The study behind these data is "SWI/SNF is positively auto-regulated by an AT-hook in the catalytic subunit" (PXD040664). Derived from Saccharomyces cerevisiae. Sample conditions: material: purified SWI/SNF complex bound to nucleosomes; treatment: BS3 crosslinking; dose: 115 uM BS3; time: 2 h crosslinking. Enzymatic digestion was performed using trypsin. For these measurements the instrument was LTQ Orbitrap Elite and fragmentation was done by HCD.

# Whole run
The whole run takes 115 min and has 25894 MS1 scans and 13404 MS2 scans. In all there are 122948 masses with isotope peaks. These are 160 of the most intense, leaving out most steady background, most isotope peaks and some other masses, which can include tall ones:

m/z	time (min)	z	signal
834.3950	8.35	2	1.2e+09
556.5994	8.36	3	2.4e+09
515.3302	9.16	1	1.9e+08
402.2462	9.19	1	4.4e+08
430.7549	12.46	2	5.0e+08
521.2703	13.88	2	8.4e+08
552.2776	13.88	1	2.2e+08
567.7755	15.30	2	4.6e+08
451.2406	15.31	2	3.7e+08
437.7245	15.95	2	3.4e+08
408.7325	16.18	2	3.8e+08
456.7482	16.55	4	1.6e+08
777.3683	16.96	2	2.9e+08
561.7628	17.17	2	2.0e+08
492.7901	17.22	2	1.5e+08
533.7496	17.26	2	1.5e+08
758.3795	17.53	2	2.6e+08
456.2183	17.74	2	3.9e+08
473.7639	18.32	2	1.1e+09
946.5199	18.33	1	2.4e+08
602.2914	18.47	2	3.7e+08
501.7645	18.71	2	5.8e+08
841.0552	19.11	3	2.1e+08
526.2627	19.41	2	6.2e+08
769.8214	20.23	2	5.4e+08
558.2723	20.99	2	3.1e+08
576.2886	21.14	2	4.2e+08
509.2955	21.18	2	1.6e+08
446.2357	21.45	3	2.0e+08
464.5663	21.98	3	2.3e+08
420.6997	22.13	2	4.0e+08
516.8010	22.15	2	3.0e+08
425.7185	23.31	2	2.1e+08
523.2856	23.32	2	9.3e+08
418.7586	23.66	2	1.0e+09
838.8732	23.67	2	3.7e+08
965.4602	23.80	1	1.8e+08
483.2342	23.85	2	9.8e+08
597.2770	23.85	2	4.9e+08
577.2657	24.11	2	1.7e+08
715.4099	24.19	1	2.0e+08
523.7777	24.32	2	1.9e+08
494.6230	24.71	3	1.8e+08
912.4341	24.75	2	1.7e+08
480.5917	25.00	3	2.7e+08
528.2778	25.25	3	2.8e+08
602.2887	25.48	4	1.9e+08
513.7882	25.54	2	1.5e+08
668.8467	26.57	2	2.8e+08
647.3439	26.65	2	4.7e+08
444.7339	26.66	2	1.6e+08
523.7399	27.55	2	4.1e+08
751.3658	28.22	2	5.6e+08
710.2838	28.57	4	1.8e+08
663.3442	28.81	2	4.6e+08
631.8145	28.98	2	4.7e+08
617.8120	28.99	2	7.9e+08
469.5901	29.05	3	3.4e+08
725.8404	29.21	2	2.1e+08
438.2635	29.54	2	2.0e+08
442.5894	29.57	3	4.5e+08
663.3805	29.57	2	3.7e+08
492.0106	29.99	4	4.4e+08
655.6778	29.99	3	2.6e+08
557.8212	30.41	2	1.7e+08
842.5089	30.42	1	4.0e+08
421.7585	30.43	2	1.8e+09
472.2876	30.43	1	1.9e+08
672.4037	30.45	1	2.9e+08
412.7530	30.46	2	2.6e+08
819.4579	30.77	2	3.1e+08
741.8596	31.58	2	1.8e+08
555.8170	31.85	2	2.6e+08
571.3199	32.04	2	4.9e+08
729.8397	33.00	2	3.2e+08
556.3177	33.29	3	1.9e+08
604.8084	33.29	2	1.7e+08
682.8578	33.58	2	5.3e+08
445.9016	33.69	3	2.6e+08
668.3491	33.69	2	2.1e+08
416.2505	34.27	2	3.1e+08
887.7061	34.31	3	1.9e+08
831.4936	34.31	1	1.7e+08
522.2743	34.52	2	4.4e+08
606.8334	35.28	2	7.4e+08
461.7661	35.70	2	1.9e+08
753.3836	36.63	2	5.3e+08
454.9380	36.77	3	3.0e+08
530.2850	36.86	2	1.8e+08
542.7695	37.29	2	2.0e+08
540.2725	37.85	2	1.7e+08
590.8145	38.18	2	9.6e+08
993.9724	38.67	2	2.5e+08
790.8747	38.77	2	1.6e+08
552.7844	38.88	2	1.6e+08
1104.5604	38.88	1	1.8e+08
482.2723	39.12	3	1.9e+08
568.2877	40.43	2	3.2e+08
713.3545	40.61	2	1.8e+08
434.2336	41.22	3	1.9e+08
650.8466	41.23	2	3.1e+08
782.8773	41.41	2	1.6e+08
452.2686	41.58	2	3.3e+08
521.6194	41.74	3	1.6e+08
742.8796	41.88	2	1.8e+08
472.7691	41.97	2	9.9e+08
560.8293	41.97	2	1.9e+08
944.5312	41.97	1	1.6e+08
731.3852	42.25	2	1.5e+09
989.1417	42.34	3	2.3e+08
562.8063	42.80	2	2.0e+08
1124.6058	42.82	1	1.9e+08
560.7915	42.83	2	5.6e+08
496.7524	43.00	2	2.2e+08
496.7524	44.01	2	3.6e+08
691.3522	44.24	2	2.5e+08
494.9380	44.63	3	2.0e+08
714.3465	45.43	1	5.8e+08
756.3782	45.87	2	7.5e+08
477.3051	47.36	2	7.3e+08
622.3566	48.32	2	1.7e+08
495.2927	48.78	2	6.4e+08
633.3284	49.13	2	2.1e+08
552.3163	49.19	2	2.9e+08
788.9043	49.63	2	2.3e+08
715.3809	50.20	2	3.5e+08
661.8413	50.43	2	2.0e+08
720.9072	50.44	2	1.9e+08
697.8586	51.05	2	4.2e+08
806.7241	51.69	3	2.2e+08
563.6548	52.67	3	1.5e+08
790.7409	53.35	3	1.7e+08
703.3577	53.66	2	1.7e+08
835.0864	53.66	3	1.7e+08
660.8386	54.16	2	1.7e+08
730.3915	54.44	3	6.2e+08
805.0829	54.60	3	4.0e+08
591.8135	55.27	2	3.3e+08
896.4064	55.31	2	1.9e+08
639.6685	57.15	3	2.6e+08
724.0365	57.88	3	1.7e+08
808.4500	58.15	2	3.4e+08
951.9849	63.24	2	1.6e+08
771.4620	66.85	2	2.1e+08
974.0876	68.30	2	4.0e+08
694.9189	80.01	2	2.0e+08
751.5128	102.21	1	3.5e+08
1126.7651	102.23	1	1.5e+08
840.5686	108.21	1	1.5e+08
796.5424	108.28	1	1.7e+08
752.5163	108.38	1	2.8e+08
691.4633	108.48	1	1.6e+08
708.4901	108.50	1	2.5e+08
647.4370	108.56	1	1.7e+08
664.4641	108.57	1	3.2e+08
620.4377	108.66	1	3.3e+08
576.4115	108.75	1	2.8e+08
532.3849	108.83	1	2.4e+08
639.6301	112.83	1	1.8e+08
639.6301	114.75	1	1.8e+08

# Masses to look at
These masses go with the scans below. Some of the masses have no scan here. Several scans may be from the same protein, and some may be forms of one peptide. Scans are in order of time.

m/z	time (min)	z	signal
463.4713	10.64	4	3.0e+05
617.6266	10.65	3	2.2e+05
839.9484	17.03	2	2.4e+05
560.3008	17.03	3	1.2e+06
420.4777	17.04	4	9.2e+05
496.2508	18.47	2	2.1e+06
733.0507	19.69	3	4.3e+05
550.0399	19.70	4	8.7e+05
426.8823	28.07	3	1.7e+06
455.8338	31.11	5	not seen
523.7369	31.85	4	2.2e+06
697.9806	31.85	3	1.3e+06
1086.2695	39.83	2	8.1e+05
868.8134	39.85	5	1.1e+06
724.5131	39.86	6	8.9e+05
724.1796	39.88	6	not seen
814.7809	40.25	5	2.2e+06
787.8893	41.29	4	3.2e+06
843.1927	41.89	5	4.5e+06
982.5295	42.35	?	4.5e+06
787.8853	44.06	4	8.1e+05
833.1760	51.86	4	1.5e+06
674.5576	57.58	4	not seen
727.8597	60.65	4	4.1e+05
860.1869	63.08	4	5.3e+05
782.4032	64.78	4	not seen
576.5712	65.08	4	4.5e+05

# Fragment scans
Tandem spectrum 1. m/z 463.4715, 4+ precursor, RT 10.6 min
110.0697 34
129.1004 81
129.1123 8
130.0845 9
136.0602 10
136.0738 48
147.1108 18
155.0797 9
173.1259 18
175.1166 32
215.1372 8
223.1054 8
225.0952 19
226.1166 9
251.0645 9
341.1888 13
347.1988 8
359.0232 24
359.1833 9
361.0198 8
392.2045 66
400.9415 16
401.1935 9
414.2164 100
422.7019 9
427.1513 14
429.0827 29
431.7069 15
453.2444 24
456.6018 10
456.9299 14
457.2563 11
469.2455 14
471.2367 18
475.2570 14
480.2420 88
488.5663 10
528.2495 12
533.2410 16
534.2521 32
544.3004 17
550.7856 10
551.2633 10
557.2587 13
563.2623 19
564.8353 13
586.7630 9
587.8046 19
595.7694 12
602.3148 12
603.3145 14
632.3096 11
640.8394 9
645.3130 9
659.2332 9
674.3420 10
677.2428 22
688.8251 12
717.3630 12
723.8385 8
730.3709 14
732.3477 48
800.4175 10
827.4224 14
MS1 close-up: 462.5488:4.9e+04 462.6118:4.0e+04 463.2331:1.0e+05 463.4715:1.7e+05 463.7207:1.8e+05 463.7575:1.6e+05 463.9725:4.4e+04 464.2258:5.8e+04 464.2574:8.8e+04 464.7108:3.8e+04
Labelled peaks: y1 at 175.1166 | y5++ at 359.1833 | y7++ at 480.2420 | y9++ at 587.8046 | y9+++ at 392.2045 | y10++ at 645.3130 | y11++ at 688.8251 | y12++ at 732.3477 | y12+++ at 488.5663 | y13+++ at 534.2521 | y13++++ at 400.9415 | y14+++ at 563.2623 | y14++++ at 422.7019 | b6 at 677.2428 | y7-H2O++ at 471.2367 | y12-NH3++ at 723.8385 | b6-H2O at 659.2332 | a2 at 223.1054 | int(SH) at 225.0952 | int(HSSD) at 427.1513 | H immonium at 110.0697 | R immonium at 129.1123 | Y immonium at 136.0738 | y13++++ isotope at 401.1935
Rank 1: YSHSSDSKELEQERR, almost certain, 99%
From: Serine/threonine-protein kinase KSP1 (KSP1, P38691)

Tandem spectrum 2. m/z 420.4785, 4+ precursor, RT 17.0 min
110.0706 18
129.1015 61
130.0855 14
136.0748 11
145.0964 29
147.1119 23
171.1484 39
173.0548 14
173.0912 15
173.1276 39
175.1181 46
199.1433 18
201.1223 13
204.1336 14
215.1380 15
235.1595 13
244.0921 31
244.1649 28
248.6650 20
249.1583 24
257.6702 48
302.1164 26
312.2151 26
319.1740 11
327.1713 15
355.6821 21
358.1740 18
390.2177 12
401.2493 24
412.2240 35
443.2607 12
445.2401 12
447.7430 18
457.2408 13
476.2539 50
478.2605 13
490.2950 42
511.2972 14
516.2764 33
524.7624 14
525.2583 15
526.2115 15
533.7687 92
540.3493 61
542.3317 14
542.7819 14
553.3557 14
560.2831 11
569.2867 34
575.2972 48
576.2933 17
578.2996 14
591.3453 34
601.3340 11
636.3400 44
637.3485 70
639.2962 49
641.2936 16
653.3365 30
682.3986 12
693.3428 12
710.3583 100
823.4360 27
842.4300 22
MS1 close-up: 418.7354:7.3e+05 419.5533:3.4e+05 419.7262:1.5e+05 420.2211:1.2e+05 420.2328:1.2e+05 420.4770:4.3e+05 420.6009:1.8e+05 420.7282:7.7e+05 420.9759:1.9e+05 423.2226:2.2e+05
Labelled peaks: y1 at 147.1119 | y2 at 244.1649 | y4 at 445.2401 | y5 at 516.2764 | y6 at 653.3365 | y6++ at 327.1713 | y7 at 710.3583 | y7++ at 355.6821 | y8 at 823.4360 | y8++ at 412.2240 | y9++ at 447.7430 | y10++ at 476.2539 | y11++ at 533.7687 | y12++ at 569.2867 | b4 at 443.2607 | b5 at 542.3317 | y1-H2O at 129.1015 | y1-NH3 at 130.0855 | y11-H2O++ at 524.7624 | y11-NH3++ at 525.2583 | y12-H2O++ at 560.2831 | int(AN(deam)G) at 244.0921 | H immonium at 110.0706
Rank 1: IKNSVAN(deam)GALGHANSPK, almost certain, 99%
From: Bud site selection protein 4 (BUD4, P47136)

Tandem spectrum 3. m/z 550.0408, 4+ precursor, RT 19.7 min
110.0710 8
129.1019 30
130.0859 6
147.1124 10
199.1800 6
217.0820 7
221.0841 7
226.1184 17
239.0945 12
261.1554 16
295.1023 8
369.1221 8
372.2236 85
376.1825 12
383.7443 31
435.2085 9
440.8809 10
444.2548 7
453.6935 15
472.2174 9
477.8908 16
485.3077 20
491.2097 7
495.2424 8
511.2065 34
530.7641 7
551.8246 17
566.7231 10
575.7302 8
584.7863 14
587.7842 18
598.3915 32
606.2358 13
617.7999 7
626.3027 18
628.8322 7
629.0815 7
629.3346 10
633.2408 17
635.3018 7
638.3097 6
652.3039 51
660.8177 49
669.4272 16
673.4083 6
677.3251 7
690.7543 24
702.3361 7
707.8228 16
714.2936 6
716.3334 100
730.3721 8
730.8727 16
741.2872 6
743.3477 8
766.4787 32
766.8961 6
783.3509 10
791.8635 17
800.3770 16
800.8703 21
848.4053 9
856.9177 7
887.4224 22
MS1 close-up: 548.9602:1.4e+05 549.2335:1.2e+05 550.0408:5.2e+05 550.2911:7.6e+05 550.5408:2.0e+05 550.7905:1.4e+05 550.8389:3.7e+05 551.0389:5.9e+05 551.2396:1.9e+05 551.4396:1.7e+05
Labelled peaks: y1 at 147.1124 | y3 at 372.2236 | y4 at 485.3077 | y5 at 598.3915 | y6 at 669.4272 | y7 at 766.4787 | y7++ at 383.7443 | b8++ at 495.2424 | b9++ at 530.7641 | b10++ at 587.7842 | b11++ at 652.3039 | b11+++ at 435.2085 | b12++ at 716.3334 | b12+++ at 477.8908 | b14++ at 800.3770 | b15++ at 856.9177 | y1-H2O at 129.1019 | y1-NH3 at 130.0859 | b12-NH3++ at 707.8228 | b14-NH3++ at 791.8635 | b15-NH3++ at 848.4053 | int(ES) at 217.0820 | int(QP) at 226.1184 | H immonium at 110.0710
Rank 1: KLHQESEHANEQPAIIPQK, almost certain, 99%
From: Bud site selection protein 4 (BUD4, P47136)

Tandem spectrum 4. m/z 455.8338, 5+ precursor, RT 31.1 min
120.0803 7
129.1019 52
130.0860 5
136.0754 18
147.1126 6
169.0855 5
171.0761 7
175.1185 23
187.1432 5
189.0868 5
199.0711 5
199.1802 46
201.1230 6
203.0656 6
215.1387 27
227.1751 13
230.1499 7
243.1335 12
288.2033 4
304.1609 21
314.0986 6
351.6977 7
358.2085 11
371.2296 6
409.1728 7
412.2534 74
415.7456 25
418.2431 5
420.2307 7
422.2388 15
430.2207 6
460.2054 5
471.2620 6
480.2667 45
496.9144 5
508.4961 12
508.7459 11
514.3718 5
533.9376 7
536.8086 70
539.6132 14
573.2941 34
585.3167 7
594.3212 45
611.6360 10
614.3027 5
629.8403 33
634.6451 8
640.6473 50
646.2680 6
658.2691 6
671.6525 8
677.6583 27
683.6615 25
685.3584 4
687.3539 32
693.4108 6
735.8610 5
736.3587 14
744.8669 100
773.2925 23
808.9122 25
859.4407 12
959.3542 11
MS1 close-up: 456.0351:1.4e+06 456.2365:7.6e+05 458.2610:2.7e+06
Labelled peaks: y1 at 175.1185 | y2 at 304.1609 | y5++ at 351.6977 | y6++ at 415.7456 | y7++ at 480.2667 | y8++ at 536.8086 | y8+++ at 358.2085 | y9++ at 594.3212 | y10++ at 629.8403 | y10+++ at 420.2307 | y11++ at 687.3539 | y12++ at 744.8669 | y12+++ at 496.9144 | y13++ at 808.9122 | y13+++ at 539.6132 | y14++ at 859.4407 | y14+++ at 573.2941 | y15+++ at 611.6360 | y16+++ at 640.6473 | y17+++ at 683.6615 | b2 at 227.1751 | y5-NH3 at 685.3584 | y7-H2O++ at 471.2620 | y9-H2O++ at 585.3167 | y12-H2O++ at 735.8610 | y12-NH3++ at 736.3587 | a2 at 199.1802 | int(SD) at 203.0656 | int(LE-CO) at 215.1387 | int(TK) at 230.1499 | int(LE) at 243.1335 | int(LEK) at 371.2296 | int(DTKD) at 460.2054
Rank 1: LLESDTKDDADLEKIREER, almost certain, 99%
From: Bud site selection protein 4 (BUD4, P47136)

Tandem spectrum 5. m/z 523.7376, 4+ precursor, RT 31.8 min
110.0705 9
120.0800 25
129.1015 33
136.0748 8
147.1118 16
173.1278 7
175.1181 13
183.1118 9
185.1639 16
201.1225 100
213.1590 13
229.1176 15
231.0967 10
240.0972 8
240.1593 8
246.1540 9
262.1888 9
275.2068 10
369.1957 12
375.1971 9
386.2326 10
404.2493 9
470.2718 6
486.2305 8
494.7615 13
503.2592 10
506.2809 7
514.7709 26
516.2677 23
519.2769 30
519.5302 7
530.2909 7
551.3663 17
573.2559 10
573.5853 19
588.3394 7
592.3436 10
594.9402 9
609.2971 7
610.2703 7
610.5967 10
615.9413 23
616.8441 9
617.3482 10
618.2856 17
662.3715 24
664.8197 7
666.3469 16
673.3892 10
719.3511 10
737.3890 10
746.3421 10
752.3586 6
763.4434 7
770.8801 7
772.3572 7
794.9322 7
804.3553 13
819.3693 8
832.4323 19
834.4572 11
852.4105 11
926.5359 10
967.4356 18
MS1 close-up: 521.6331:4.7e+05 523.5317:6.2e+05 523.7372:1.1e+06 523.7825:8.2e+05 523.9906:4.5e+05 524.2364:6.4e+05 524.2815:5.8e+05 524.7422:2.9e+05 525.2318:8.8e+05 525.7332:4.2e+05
Labelled peaks: y1 at 147.1118 | y2 at 275.2068 | y3 at 404.2493 | y4 at 519.2769 | y5 at 666.3469 | y6 at 737.3890 | y6++ at 369.1957 | y7 at 852.4105 | y8 at 967.4356 | y10++ at 609.2971 | y13++ at 804.3553 | b2 at 229.1176 | y1-H2O at 129.1015 | y11-H2O++ at 664.8197 | y13-CH4SO++ at 772.3572 | a2 at 201.1225 | H immonium at 110.0705 | F immonium at 120.0800
Rank 1: DLQQNM(ox)EHIDDAFDEKK, almost certain, 99%
From: Bud site selection protein 4 (BUD4, P47136)

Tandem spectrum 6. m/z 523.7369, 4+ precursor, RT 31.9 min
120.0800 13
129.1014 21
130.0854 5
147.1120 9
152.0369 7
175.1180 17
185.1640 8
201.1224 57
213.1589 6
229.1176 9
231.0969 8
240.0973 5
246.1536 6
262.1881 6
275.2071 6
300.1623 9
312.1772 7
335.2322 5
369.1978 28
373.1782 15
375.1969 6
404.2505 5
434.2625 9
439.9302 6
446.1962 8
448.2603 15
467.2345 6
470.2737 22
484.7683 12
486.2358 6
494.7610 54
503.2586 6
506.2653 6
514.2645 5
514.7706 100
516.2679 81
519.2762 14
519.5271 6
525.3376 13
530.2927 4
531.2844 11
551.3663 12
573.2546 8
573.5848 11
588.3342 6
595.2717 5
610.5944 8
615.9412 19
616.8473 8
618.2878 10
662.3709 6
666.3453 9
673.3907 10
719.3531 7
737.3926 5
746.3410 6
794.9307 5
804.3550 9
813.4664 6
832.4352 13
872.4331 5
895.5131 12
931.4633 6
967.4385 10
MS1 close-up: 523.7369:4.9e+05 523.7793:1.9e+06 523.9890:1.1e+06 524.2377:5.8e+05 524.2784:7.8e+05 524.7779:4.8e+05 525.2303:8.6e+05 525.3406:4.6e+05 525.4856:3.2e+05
The same precursor as scan 5 and at about the same time. The peaks in common include scan 5's y2, y3, y4, y5, y6, y6++, y8 and y13++.
Labelled peaks: y1 at 147.1120 | y2 at 275.2071 | y3 at 404.2505 | y4 at 519.2762 | y5 at 666.3453 | y6 at 737.3926 | y6++ at 369.1978 | y8 at 967.4385 | y13++ at 804.3550 | b2 at 229.1176 | y1-H2O at 129.1014 | y1-NH3 at 130.0854 | a2 at 201.1224 | F immonium at 120.0800
Rank 1: DLQQNM(ox)EHIDDAFDEKK, almost certain, 99%
From: Bud site selection protein 4 (BUD4, P47136)

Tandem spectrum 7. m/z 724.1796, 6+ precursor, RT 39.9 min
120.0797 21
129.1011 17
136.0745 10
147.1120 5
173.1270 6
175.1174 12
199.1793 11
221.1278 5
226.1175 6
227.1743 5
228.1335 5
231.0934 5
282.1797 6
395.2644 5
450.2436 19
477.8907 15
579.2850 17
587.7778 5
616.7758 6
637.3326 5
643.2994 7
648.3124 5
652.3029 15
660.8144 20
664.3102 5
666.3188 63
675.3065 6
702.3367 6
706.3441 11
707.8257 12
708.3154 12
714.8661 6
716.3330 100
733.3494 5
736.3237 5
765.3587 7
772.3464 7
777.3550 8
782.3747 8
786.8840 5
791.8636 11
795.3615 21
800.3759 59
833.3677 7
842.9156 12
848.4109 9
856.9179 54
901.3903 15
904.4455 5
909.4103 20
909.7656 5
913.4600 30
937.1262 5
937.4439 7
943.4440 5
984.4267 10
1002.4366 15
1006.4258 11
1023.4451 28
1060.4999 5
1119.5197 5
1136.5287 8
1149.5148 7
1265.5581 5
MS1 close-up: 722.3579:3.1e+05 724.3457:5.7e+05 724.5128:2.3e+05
Against scan 3, the neutral mass is about 2142.90 Da heavier. The peaks in common include that scan's b10++, b11++, b12++, b12+++, b14++ and b15++.
Labelled peaks: y1 at 175.1174 | y3 at 450.2436 | y4 at 579.2850 | y5 at 666.3188 | y6 at 795.3615 | y7 at 909.4103 | y8 at 1023.4451 | y9 at 1136.5287 | b10++ at 587.7778 | b11++ at 652.3029 | b12++ at 716.3330 | b12+++ at 477.8907 | b14++ at 800.3759 | b15++ at 856.9179 | b16++ at 913.4600 | y5-H2O at 648.3124 | y6-H2O at 777.3550 | y8-NH3 at 1006.4258 | b6-NH3 at 706.3441 | b11-H2O++ at 643.2994 | b14-NH3++ at 791.8636 | b15-NH3++ at 848.4109 | int(II-CO) at 199.1793 | int(QP) at 226.1175 | int(II) at 227.1743 | int(LN) at 228.1335 | int(PAI) at 282.1797 | int(PAII) at 395.2644 | F immonium at 120.0797
Rank 1: KLHQESEHANEQPAIIPQKDSSEETFTELNNESEFQR, highly likely, 90%
From: Bud site selection protein 4 (BUD4, P47136)

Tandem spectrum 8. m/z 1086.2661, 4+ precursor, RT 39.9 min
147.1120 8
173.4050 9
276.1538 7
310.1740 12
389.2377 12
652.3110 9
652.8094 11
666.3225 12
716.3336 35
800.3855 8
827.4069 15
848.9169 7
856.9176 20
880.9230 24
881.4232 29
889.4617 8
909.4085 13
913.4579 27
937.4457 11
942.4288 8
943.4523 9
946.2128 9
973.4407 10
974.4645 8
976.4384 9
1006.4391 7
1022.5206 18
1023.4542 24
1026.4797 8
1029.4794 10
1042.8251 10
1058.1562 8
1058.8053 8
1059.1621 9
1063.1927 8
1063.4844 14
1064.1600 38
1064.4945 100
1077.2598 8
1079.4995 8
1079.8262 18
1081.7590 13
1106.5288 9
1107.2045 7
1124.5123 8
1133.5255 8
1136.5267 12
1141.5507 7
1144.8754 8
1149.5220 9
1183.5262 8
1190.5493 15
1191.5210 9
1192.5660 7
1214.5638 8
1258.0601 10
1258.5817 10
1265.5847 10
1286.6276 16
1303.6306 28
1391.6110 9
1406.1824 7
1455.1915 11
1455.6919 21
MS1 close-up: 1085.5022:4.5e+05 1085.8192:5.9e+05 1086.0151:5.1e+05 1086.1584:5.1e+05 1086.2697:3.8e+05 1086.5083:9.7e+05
Labelled peaks: y5 at 666.3225 | y7 at 909.4085 | y8 at 1023.4542 | y9 at 1136.5267 | y10 at 1265.5847 | y21++ at 1258.0601 | y25++ at 1455.1915 | b11++ at 652.3110 | b12++ at 716.3336 | b14++ at 800.3855 | b15++ at 856.9176 | b16++ at 913.4579 | b29+++ at 1106.5288 | y8-NH3 at 1006.4391 | b11++ isotope at 652.8094 | y25++ isotope at 1455.6919
Rank 1: KLHQESEHANEQPAIIPQKDSSEETFTELNNESEFQR at M+2, highly likely, 90%
From: Bud site selection protein 4 (BUD4, P47136)

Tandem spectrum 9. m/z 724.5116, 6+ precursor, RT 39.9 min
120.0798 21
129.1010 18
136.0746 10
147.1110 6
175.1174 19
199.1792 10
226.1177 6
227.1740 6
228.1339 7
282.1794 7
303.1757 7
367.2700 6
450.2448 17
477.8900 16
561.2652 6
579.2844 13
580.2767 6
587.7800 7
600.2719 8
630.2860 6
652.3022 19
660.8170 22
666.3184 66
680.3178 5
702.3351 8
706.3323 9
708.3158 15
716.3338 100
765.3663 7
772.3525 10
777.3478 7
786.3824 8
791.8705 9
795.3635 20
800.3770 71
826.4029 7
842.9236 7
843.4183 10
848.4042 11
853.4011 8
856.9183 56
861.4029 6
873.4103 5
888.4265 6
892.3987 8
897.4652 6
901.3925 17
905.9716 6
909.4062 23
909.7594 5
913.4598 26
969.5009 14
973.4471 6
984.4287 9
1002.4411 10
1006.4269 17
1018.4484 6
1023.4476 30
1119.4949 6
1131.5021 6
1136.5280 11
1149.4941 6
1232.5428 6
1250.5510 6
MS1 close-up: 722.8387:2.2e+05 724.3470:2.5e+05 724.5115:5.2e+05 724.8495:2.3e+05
Labelled peaks: y1 at 175.1174 | y2 at 303.1757 | y3 at 450.2448 | y4 at 579.2844 | y5 at 666.3184 | y6 at 795.3635 | y7 at 909.4062 | y8 at 1023.4476 | y9 at 1136.5280 | b10++ at 587.7800 | b11++ at 652.3022 | b12++ at 716.3338 | b12+++ at 477.8900 | b14++ at 800.3770 | b15++ at 856.9183 | b16++ at 913.4598 | y6-H2O at 777.3478 | y8-NH3 at 1006.4269 | y9-NH3 at 1119.4949 | b14-NH3++ at 791.8705 | b15-NH3++ at 848.4042 | int(II-CO) at 199.1792 | int(QP) at 226.1177 | int(II) at 227.1740 | int(LN) at 228.1339 | int(PAI) at 282.1794 | F immonium at 120.0798
Rank 1: KLHQESEHANEQPAIIPQKDSSEETFTELNNESEFQR at M+2, more likely than not, 80%; or KLHQESEHANEQPAIIPQ(deam)KDSSEETFTELNNESEFQR at M+1, less likely, 10%
The extra dalton could be deamidation or an isotope peak.
From: Bud site selection protein 4 (BUD4, P47136)

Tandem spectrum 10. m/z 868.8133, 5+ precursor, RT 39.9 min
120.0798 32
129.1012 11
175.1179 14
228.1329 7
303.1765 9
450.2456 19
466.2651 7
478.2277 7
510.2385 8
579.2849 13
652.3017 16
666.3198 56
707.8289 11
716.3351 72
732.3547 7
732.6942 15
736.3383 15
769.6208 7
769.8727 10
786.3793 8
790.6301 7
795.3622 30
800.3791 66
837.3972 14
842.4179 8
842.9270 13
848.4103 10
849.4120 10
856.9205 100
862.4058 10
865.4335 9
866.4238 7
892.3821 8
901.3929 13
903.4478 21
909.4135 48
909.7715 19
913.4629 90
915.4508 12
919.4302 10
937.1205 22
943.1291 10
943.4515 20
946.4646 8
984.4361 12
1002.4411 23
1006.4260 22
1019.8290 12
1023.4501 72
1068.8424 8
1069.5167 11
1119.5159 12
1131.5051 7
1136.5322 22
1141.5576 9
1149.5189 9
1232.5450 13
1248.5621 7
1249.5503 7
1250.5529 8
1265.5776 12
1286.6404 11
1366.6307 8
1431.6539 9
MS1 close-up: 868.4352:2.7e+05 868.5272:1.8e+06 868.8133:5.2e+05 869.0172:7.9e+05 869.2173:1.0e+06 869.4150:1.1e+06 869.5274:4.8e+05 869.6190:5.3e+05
The same neutral mass as scan 7, in a different charge state and at about the same time. Recurring here: scan 7's y1, y3, y4, y5, y6, y7, y8 and y9.
Labelled peaks: y1 at 175.1179 | y2 at 303.1765 | y3 at 450.2456 | y4 at 579.2849 | y5 at 666.3198 | y6 at 795.3622 | y7 at 909.4135 | y8 at 1023.4501 | y9 at 1136.5322 | y10 at 1265.5776 | y11 at 1366.6307 | b11++ at 652.3017 | b12 at 1431.6539 | b12++ at 716.3351 | b13+++ at 510.2385 | b14++ at 800.3791 | b15++ at 856.9205 | b16++ at 913.4629 | b23+++ at 866.4238 | b25+++ at 943.1291 | b28+++ at 1068.8424 | y7-NH3 at 892.3821 | y8-NH3 at 1006.4260 | y9-NH3 at 1119.5159 | y10-NH3 at 1248.5621 | y21-NH3++ at 1249.5503 | b12-NH3++ at 707.8289 | b15-NH3++ at 848.4103 | int(LN) at 228.1329 | F immonium at 120.0798
Rank 1: KLHQESEHANEQPAIIPQKDSSEETFTELNNESEFQR, almost certain, 99%
From: Bud site selection protein 4 (BUD4, P47136)

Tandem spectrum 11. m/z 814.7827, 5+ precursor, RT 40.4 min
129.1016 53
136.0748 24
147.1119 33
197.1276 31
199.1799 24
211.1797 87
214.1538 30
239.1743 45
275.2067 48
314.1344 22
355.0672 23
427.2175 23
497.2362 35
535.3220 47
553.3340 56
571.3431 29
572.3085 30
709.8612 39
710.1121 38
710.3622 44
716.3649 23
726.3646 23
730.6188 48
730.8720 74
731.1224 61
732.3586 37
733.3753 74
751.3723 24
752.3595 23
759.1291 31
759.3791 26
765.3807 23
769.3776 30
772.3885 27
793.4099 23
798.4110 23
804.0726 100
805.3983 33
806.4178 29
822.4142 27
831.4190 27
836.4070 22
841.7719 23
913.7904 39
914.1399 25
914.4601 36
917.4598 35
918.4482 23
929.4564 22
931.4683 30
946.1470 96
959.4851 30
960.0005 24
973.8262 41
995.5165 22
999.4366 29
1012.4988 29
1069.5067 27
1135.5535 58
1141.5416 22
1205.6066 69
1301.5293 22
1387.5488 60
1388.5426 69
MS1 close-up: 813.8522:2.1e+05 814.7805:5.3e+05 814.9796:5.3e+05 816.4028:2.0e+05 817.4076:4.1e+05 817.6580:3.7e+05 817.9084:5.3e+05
Labelled peaks: no ion series assigned
Rank 1: none found

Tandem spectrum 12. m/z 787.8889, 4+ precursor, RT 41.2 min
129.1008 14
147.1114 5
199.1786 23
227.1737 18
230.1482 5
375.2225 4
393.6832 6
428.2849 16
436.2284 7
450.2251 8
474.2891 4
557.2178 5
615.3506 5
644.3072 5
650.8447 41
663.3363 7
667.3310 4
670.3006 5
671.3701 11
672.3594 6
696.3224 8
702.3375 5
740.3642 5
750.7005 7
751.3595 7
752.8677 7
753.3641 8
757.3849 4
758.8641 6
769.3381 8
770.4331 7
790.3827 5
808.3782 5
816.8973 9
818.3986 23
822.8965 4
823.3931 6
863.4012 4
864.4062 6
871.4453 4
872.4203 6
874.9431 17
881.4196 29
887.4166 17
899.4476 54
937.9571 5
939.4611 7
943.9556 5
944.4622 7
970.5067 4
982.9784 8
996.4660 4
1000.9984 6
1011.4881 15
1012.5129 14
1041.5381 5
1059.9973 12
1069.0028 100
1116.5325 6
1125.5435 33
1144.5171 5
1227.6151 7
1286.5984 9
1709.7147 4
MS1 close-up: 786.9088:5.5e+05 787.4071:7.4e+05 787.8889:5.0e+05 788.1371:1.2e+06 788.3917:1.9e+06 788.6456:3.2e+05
Labelled peaks: y1 at 147.1114 | y4 at 428.2849 | y6 at 671.3701 | y7 at 770.4331 | y9 at 970.5067 | y10 at 1041.5381 | y12 at 1227.6151 | y14++ at 740.3642 | y16++ at 818.3986 | y17++ at 874.9431 | y18++ at 939.4611 | y19++ at 982.9784 | y20++ at 1011.4881 | y21++ at 1069.0028 | b2 at 230.1482 | b7++ at 393.6832 | b8 at 899.4476 | b8++ at 450.2251 | b9 at 1012.5129 | b22++ at 1125.5435 | b22+++ at 750.7005 | y1-H2O at 129.1008 | y21-H2O++ at 1059.9973 | b7-NH3 at 769.3381 | b8-H2O at 881.4196 | b22-H2O++ at 1116.5325 | a8 at 871.4453 | int(II-CO) at 199.1786 | int(II) at 227.1737
Rank 1: TKSPEENIIN(deam)GSEIGVDHGEAAEVNEPLAK, almost certain, 99%
From: Bud site selection protein 4 (BUD4, P47136)

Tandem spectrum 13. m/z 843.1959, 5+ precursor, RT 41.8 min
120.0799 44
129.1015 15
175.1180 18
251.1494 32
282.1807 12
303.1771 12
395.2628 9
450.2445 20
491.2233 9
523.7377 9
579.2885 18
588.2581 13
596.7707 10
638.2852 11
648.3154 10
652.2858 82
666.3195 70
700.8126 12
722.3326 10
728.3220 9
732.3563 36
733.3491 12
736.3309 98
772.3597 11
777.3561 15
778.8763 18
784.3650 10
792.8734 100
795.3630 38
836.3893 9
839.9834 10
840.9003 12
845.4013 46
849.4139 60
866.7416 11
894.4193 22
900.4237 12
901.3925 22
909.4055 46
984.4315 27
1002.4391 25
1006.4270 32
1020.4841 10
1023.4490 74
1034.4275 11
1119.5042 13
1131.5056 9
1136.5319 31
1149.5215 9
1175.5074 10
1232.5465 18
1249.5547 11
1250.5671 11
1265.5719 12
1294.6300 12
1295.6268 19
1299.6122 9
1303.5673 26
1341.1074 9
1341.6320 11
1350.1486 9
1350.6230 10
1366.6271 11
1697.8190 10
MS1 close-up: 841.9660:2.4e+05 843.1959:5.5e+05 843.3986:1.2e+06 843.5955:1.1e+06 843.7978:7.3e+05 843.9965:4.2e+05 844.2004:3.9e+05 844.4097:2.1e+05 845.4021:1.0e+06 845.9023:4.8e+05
Relative to scan 10, the neutral mass is about 128.09 Da lighter. Shared peaks include that scan's y4, y5, y6, y7, y8, y9, y10 and y11. Moved by the same mass, divided by the ion's charge: scan 10's b11++ to 588.2581 (b10++ here), b12 to 1303.5673 (b11 here), b12++ to 652.2858 (b11++ here), b14++ to 736.3309 (b13++ here), b15++ to 792.8734 (b14++ here).
Labelled peaks: y1 at 175.1180 | y2 at 303.1771 | y3 at 450.2445 | y4 at 579.2885 | y5 at 666.3195 | y6 at 795.3630 | y7 at 909.4055 | y8 at 1023.4490 | y9 at 1136.5319 | y10 at 1265.5719 | y11 at 1366.6271 | b2 at 251.1494 | b9++ at 523.7377 | b10 at 1175.5074 | b10++ at 588.2581 | b11 at 1303.5673 | b11++ at 652.2858 | b12++ at 700.8126 | b13++ at 736.3309 | b13+++ at 491.2233 | b14++ at 792.8734 | b15 at 1697.8190 | b15++ at 849.4139 | b23++ at 1299.6122 | b23+++ at 866.7416 | b24+++ at 900.4237 | y5-H2O at 648.3154 | y6-H2O at 777.3561 | y8-NH3 at 1006.4270 | y9-NH3 at 1119.5042 | y21-NH3++ at 1249.5547 | b14-NH3++ at 784.3650 | b15-NH3++ at 840.9003 | int(PAI) at 282.1807 | int(PAII) at 395.2628 | F immonium at 120.0799
Rank 1: LHQESEHANEQPAIIPQKDSSEETFTELNNESEFQR, almost certain, 99%
From: Bud site selection protein 4 (BUD4, P47136)

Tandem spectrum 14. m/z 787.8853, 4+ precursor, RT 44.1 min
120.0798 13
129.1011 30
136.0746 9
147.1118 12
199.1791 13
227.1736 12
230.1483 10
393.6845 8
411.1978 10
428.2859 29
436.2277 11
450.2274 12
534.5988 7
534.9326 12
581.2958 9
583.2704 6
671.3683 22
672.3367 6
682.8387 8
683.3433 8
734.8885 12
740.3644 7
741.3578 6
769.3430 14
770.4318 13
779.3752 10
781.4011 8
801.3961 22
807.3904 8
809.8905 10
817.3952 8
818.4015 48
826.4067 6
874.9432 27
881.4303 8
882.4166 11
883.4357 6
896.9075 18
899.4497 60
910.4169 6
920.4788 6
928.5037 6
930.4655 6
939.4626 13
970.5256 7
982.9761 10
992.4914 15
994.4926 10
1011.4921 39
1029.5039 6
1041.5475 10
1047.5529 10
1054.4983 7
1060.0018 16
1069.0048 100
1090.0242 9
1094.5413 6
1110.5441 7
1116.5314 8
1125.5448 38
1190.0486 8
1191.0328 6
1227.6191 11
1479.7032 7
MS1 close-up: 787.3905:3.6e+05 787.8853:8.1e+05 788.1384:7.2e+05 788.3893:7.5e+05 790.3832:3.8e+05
The same precursor as scan 12, but 3 min later. Recurring here: scan 12's y12, y14++, y16++, y17++, y18++, y19++, y20++ and y21++.
Labelled peaks: y1 at 147.1118 | y4 at 428.2859 | y6 at 671.3683 | y7 at 770.4318 | y9 at 970.5256 | y10 at 1041.5475 | y12 at 1227.6191 | y13++ at 682.8387 | y14 at 1479.7032 | y14++ at 740.3644 | y16++ at 818.4015 | y17++ at 874.9432 | y18++ at 939.4626 | y19++ at 982.9761 | y20++ at 1011.4921 | y21++ at 1069.0048 | y24+++ at 826.4067 | b2 at 230.1483 | b7++ at 393.6845 | b8 at 899.4497 | b8++ at 450.2274 | b20++ at 1054.4983 | b21++ at 1090.0242 | b22++ at 1125.5448 | b23++ at 1190.0486 | y1-H2O at 129.1011 | y16-NH3++ at 809.8905 | y18-H2O++ at 930.4655 | y21-H2O++ at 1060.0018 | b7-NH3 at 769.3430 | b8-H2O at 881.4303 | b8-NH3 at 882.4166 | b10-NH3 at 1110.5441 | b22-H2O++ at 1116.5314 | int(II-CO) at 199.1791 | int(II) at 227.1736 | int(PEENI) at 583.2704 | y13++ isotope at 683.3433
Rank 1: TKSPEENIIN(deam)GSEIGVDHGEAAEVNEPLAK, almost certain, 99%
From: Bud site selection protein 4 (BUD4, P47136)

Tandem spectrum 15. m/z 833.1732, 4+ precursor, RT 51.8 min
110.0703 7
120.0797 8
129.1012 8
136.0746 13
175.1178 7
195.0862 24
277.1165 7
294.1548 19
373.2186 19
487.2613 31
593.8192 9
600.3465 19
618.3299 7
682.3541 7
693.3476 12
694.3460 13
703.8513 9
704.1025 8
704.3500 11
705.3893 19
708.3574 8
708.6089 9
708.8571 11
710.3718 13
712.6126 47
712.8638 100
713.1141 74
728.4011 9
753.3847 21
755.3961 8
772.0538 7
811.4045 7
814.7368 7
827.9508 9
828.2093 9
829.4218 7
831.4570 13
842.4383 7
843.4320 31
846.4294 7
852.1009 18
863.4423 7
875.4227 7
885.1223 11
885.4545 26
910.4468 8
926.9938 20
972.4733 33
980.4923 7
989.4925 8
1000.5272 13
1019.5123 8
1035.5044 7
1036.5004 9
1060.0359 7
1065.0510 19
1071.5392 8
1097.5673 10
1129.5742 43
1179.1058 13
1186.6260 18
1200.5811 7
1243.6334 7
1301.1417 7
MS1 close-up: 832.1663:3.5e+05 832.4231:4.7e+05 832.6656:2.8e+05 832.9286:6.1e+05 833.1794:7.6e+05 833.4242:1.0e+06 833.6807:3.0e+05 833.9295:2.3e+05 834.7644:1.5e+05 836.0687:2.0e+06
Labelled peaks: no ion series assigned
Rank 1: no confident match

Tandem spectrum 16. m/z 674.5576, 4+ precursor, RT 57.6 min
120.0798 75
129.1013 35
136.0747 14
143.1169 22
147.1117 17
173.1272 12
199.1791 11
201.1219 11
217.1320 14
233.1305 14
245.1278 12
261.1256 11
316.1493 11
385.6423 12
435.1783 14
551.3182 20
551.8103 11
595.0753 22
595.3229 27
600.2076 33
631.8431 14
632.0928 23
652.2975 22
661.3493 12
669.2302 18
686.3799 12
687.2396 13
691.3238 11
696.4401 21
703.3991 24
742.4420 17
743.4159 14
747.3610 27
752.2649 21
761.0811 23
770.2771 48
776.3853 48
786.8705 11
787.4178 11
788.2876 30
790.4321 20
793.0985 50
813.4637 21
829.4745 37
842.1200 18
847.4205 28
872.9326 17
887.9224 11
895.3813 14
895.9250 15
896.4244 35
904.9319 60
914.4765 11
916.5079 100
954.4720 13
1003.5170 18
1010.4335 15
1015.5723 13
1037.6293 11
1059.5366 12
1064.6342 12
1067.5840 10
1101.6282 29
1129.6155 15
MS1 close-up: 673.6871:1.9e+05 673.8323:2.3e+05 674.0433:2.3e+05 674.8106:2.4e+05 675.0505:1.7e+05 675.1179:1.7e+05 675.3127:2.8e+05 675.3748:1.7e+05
Labelled peaks: y1 at 147.1117 | y5 at 652.2975 | y7 at 895.3813 | y12++ at 747.3610 | y14++ at 847.4205 | y15++ at 904.9319 | y16++ at 954.4720 | b5 at 600.2076 | b6 at 687.2396 | b7 at 788.2876 | b14++ at 786.8705 | y1-H2O at 129.1013 | y15-CH4SO++ at 872.9326 | y15-H2O++ at 895.9250 | y15-NH3++ at 896.4244 | b6-H2O at 669.2302 | b7-H2O at 770.2771 | b7-H2O++ at 385.6423 | b8-H2O++ at 435.1783 | int(TVD) at 316.1493
Rank 1: M(ox)HDAESTVDSLLKEIDNEM(ox)EQTK, highly likely, 90%
From: Bud site selection protein 4 (BUD4, P47136)

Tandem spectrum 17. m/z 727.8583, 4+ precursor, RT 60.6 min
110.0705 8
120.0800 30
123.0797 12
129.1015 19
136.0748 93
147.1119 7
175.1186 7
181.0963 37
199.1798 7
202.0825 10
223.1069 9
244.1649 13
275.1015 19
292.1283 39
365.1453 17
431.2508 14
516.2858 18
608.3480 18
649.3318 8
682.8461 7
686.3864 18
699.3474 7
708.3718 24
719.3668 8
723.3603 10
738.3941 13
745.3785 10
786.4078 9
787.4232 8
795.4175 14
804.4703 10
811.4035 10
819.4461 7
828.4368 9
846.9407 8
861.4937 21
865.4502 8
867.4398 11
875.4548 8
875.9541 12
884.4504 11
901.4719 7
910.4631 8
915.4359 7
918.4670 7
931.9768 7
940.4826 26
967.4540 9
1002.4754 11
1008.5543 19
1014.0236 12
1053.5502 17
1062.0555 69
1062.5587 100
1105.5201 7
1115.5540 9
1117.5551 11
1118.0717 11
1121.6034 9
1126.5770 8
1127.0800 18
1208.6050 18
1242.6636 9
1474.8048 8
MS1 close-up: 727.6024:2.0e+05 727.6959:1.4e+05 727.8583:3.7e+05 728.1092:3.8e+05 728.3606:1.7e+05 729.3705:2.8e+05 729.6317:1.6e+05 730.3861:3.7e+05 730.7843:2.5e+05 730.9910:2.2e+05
Labelled peaks: y1 at 147.1119 | y2 at 244.1649 | y5 at 608.3480 | y7 at 804.4703 | y8 at 861.4937 | y8++ at 431.2508 | y9 at 1008.5543 | y13 at 1474.8048 | y15++ at 875.9541 | y16++ at 940.4826 | y17++ at 1014.0236 | y18++ at 1062.5587 | y19++ at 1127.0800 | y20++ at 1208.6050 | b2 at 292.1283 | y1-H2O at 129.1015 | y15-NH3++ at 867.4398 | y16-NH3++ at 931.9768 | y18-H2O++ at 1053.5502 | y19-H2O++ at 1118.0717 | b2-NH3 at 275.1015 | precursor-H2O++++ at 723.3603 | int(NS) at 202.0825 | int(NSY) at 365.1453 | H immonium at 110.0705 | F immonium at 120.0800 | Y immonium at 136.0748
Rank 1: YQNSYEPFQ(deam)YLHTDIFGPVHNLPK, about even, 45%; or YQNSYEPFQYLHTDIFGPVHNLPK at M+1, about even, 45%
The extra dalton could be deamidation or an isotope peak.
From: Transposon Ty1-ER1 Gag-Pol polyprotein (TY1B-ER1, Q03612) (or a close relative)

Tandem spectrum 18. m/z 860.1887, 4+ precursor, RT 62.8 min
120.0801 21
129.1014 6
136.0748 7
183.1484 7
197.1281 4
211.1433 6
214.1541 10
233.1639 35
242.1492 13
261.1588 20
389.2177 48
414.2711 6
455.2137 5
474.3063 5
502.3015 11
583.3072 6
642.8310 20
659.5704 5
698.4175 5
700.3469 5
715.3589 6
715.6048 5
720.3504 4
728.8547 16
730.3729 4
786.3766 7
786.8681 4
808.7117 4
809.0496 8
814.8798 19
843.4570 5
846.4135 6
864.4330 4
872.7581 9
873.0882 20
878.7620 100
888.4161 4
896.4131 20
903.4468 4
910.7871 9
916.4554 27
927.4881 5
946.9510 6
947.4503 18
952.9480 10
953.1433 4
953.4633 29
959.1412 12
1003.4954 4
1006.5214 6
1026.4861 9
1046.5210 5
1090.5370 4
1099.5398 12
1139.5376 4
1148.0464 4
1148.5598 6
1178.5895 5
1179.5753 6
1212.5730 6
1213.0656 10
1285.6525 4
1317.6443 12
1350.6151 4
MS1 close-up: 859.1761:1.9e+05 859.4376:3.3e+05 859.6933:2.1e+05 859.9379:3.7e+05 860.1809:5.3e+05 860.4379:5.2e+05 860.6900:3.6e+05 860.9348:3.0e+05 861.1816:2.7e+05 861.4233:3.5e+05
Labelled peaks: no ion series assigned
Rank 1: none found

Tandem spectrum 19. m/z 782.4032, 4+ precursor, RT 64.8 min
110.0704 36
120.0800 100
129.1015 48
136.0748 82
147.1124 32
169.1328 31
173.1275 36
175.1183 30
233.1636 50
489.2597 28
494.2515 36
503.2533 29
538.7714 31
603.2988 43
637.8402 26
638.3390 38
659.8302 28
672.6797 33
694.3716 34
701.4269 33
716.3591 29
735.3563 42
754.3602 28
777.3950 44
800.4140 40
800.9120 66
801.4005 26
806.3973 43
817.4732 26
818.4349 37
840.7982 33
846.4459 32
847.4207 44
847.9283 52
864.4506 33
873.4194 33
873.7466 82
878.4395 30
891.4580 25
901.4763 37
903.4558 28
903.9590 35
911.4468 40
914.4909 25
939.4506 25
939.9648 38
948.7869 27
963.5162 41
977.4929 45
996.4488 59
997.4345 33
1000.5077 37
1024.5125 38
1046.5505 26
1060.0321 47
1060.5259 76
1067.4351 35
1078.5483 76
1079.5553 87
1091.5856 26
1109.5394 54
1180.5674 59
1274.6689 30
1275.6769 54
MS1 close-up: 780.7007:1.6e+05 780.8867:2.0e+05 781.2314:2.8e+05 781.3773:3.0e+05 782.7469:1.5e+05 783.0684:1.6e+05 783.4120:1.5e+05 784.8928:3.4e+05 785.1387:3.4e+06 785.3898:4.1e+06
Labelled peaks: y1 at 175.1183 | y8 at 996.4488 | y9 at 1109.5394 | y10 at 1180.5674 | y15++ at 903.4558 | y17++ at 1024.5125 | y18++ at 1060.0321 | b8++ at 503.2533 | b9++ at 538.7714 | b10++ at 603.2988 | b11++ at 659.8302 | b12+++ at 489.2597 | b14++ at 847.4207 | b15++ at 903.9590 | b8-H2O++ at 494.2515 | precursor-NH3++++ at 777.3950 | H immonium at 110.0704 | F immonium at 120.0800 | Y immonium at 136.0748 | b14++ isotope at 847.9283 | y18++ isotope at 1060.5259
Rank 1: HRHLNM(ox)TVAELFLDIHAIYEEQQGSR at M+3, highly likely, 85%
From: Transposon Ty1-ER1 Gag-Pol polyprotein (TY1B-ER1, Q03612) (or a close relative)

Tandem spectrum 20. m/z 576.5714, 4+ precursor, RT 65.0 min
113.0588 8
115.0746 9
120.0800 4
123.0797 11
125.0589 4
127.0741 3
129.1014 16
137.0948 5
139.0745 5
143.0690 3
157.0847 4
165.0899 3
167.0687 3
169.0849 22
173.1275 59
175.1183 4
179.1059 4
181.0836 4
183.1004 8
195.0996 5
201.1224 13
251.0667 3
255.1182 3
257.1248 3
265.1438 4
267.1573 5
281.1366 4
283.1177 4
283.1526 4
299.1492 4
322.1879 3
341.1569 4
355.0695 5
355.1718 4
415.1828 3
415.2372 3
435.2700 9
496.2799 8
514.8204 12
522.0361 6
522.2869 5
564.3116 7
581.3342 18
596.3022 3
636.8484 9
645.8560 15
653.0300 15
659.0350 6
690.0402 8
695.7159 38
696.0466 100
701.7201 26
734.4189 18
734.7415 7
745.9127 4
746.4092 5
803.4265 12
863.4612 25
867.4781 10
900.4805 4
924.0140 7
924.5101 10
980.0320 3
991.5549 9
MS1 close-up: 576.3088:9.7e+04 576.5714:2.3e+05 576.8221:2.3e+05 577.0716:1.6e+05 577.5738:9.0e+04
Labelled peaks: y1 at 175.1183 | y2 at 322.1879 | y3 at 435.2700 | y4 at 564.3116 | y6 at 734.4189 | y7 at 863.4612 | y8 at 991.5549 | y8++ at 496.2799 | y10++ at 581.3342 | y11++ at 645.8560 | y13++ at 745.9127 | y14++ at 803.4265 | y15++ at 867.4781 | y16++ at 924.0140 | y17+++ at 659.0350 | y18+++ at 701.7201 | y19+++ at 734.7415 | b2 at 201.1224 | b8 at 900.4805 | y11-H2O++ at 636.8484 | a2 at 173.1275 | int(QQ) at 257.1248 | F immonium at 120.0800 | y13++ isotope at 746.4092 | y16++ isotope at 924.5101
Rank 1: TVQQIKDSLEGLKEGLELFR, almost certain, 99%
From: RNA polymerase-associated protein CTR9 (CTR9, P89105)

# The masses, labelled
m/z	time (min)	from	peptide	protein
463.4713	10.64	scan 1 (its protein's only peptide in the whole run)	YSHSSDSKELEQERR	KSP1 (rests on one peptide)
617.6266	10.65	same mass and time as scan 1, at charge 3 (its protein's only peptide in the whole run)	YSHSSDSKELEQERR	KSP1 (rests on one peptide)
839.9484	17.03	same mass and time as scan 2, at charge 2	IKNSVAN(deam)GALGHANSPK	BUD4
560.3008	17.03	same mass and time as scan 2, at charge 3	IKNSVAN(deam)GALGHANSPK	BUD4
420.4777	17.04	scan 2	IKNSVAN(deam)GALGHANSPK	BUD4
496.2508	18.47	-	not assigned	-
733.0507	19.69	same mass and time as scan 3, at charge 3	KLHQESEHANEQPAIIPQK	BUD4
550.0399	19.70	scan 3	KLHQESEHANEQPAIIPQK	BUD4
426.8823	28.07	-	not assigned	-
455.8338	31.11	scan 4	LLESDTKDDADLEKIREER	BUD4
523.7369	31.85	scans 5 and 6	DLQQNM(ox)EHIDDAFDEKK	BUD4
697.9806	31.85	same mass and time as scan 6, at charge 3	DLQQNM(ox)EHIDDAFDEKK	BUD4
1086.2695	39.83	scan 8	KLHQESEHANEQPAIIPQKDSSEETFTELNNESEFQR at M+2	BUD4
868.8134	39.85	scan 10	KLHQESEHANEQPAIIPQKDSSEETFTELNNESEFQR	BUD4
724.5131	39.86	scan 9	KLHQESEHANEQPAIIPQKDSSEETFTELNNESEFQR at M+2 (uncertain)	BUD4
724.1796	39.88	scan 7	KLHQESEHANEQPAIIPQKDSSEETFTELNNESEFQR	BUD4
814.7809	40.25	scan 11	not assigned	-
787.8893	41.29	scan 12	TKSPEENIIN(deam)GSEIGVDHGEAAEVNEPLAK	BUD4
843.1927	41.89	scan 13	LHQESEHANEQPAIIPQKDSSEETFTELNNESEFQR	BUD4
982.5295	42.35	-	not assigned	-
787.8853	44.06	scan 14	TKSPEENIIN(deam)GSEIGVDHGEAAEVNEPLAK	BUD4
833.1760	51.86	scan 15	not assigned	-
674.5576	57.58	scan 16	M(ox)HDAESTVDSLLKEIDNEM(ox)EQTK	BUD4
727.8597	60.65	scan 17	YQNSYEPFQ(deam)YLHTDIFGPVHNLPK (uncertain)	TY1B-ER1 (or a close relative)
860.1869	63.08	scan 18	not assigned	-
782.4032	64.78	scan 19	HRHLNM(ox)TVAELFLDIHAIYEEQQGSR at M+3	TY1B-ER1 (or a close relative)
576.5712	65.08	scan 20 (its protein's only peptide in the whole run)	TVQQIKDSLEGLKEGLELFR	CTR9 (rests on one peptide)

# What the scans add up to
- Scans 2, 3, 4, 5, 6, 7, 8, 9, 10, 12, 13, 14 and 16: 8 peptides of Bud site selection protein 4 (BUD4, P47136). These scans cover residues 1-23, 105-121, 330-346, 442-478, 500-529 and 897-915 of its 1447 residues.
- Scans 17 and 19: 2 peptides of Transposon Ty1-ER1 Gag-Pol polyprotein (TY1B-ER1, Q03612). These scans cover residues 329-354 and 658-681 of its 1755 residues. Each could also come from a close relative.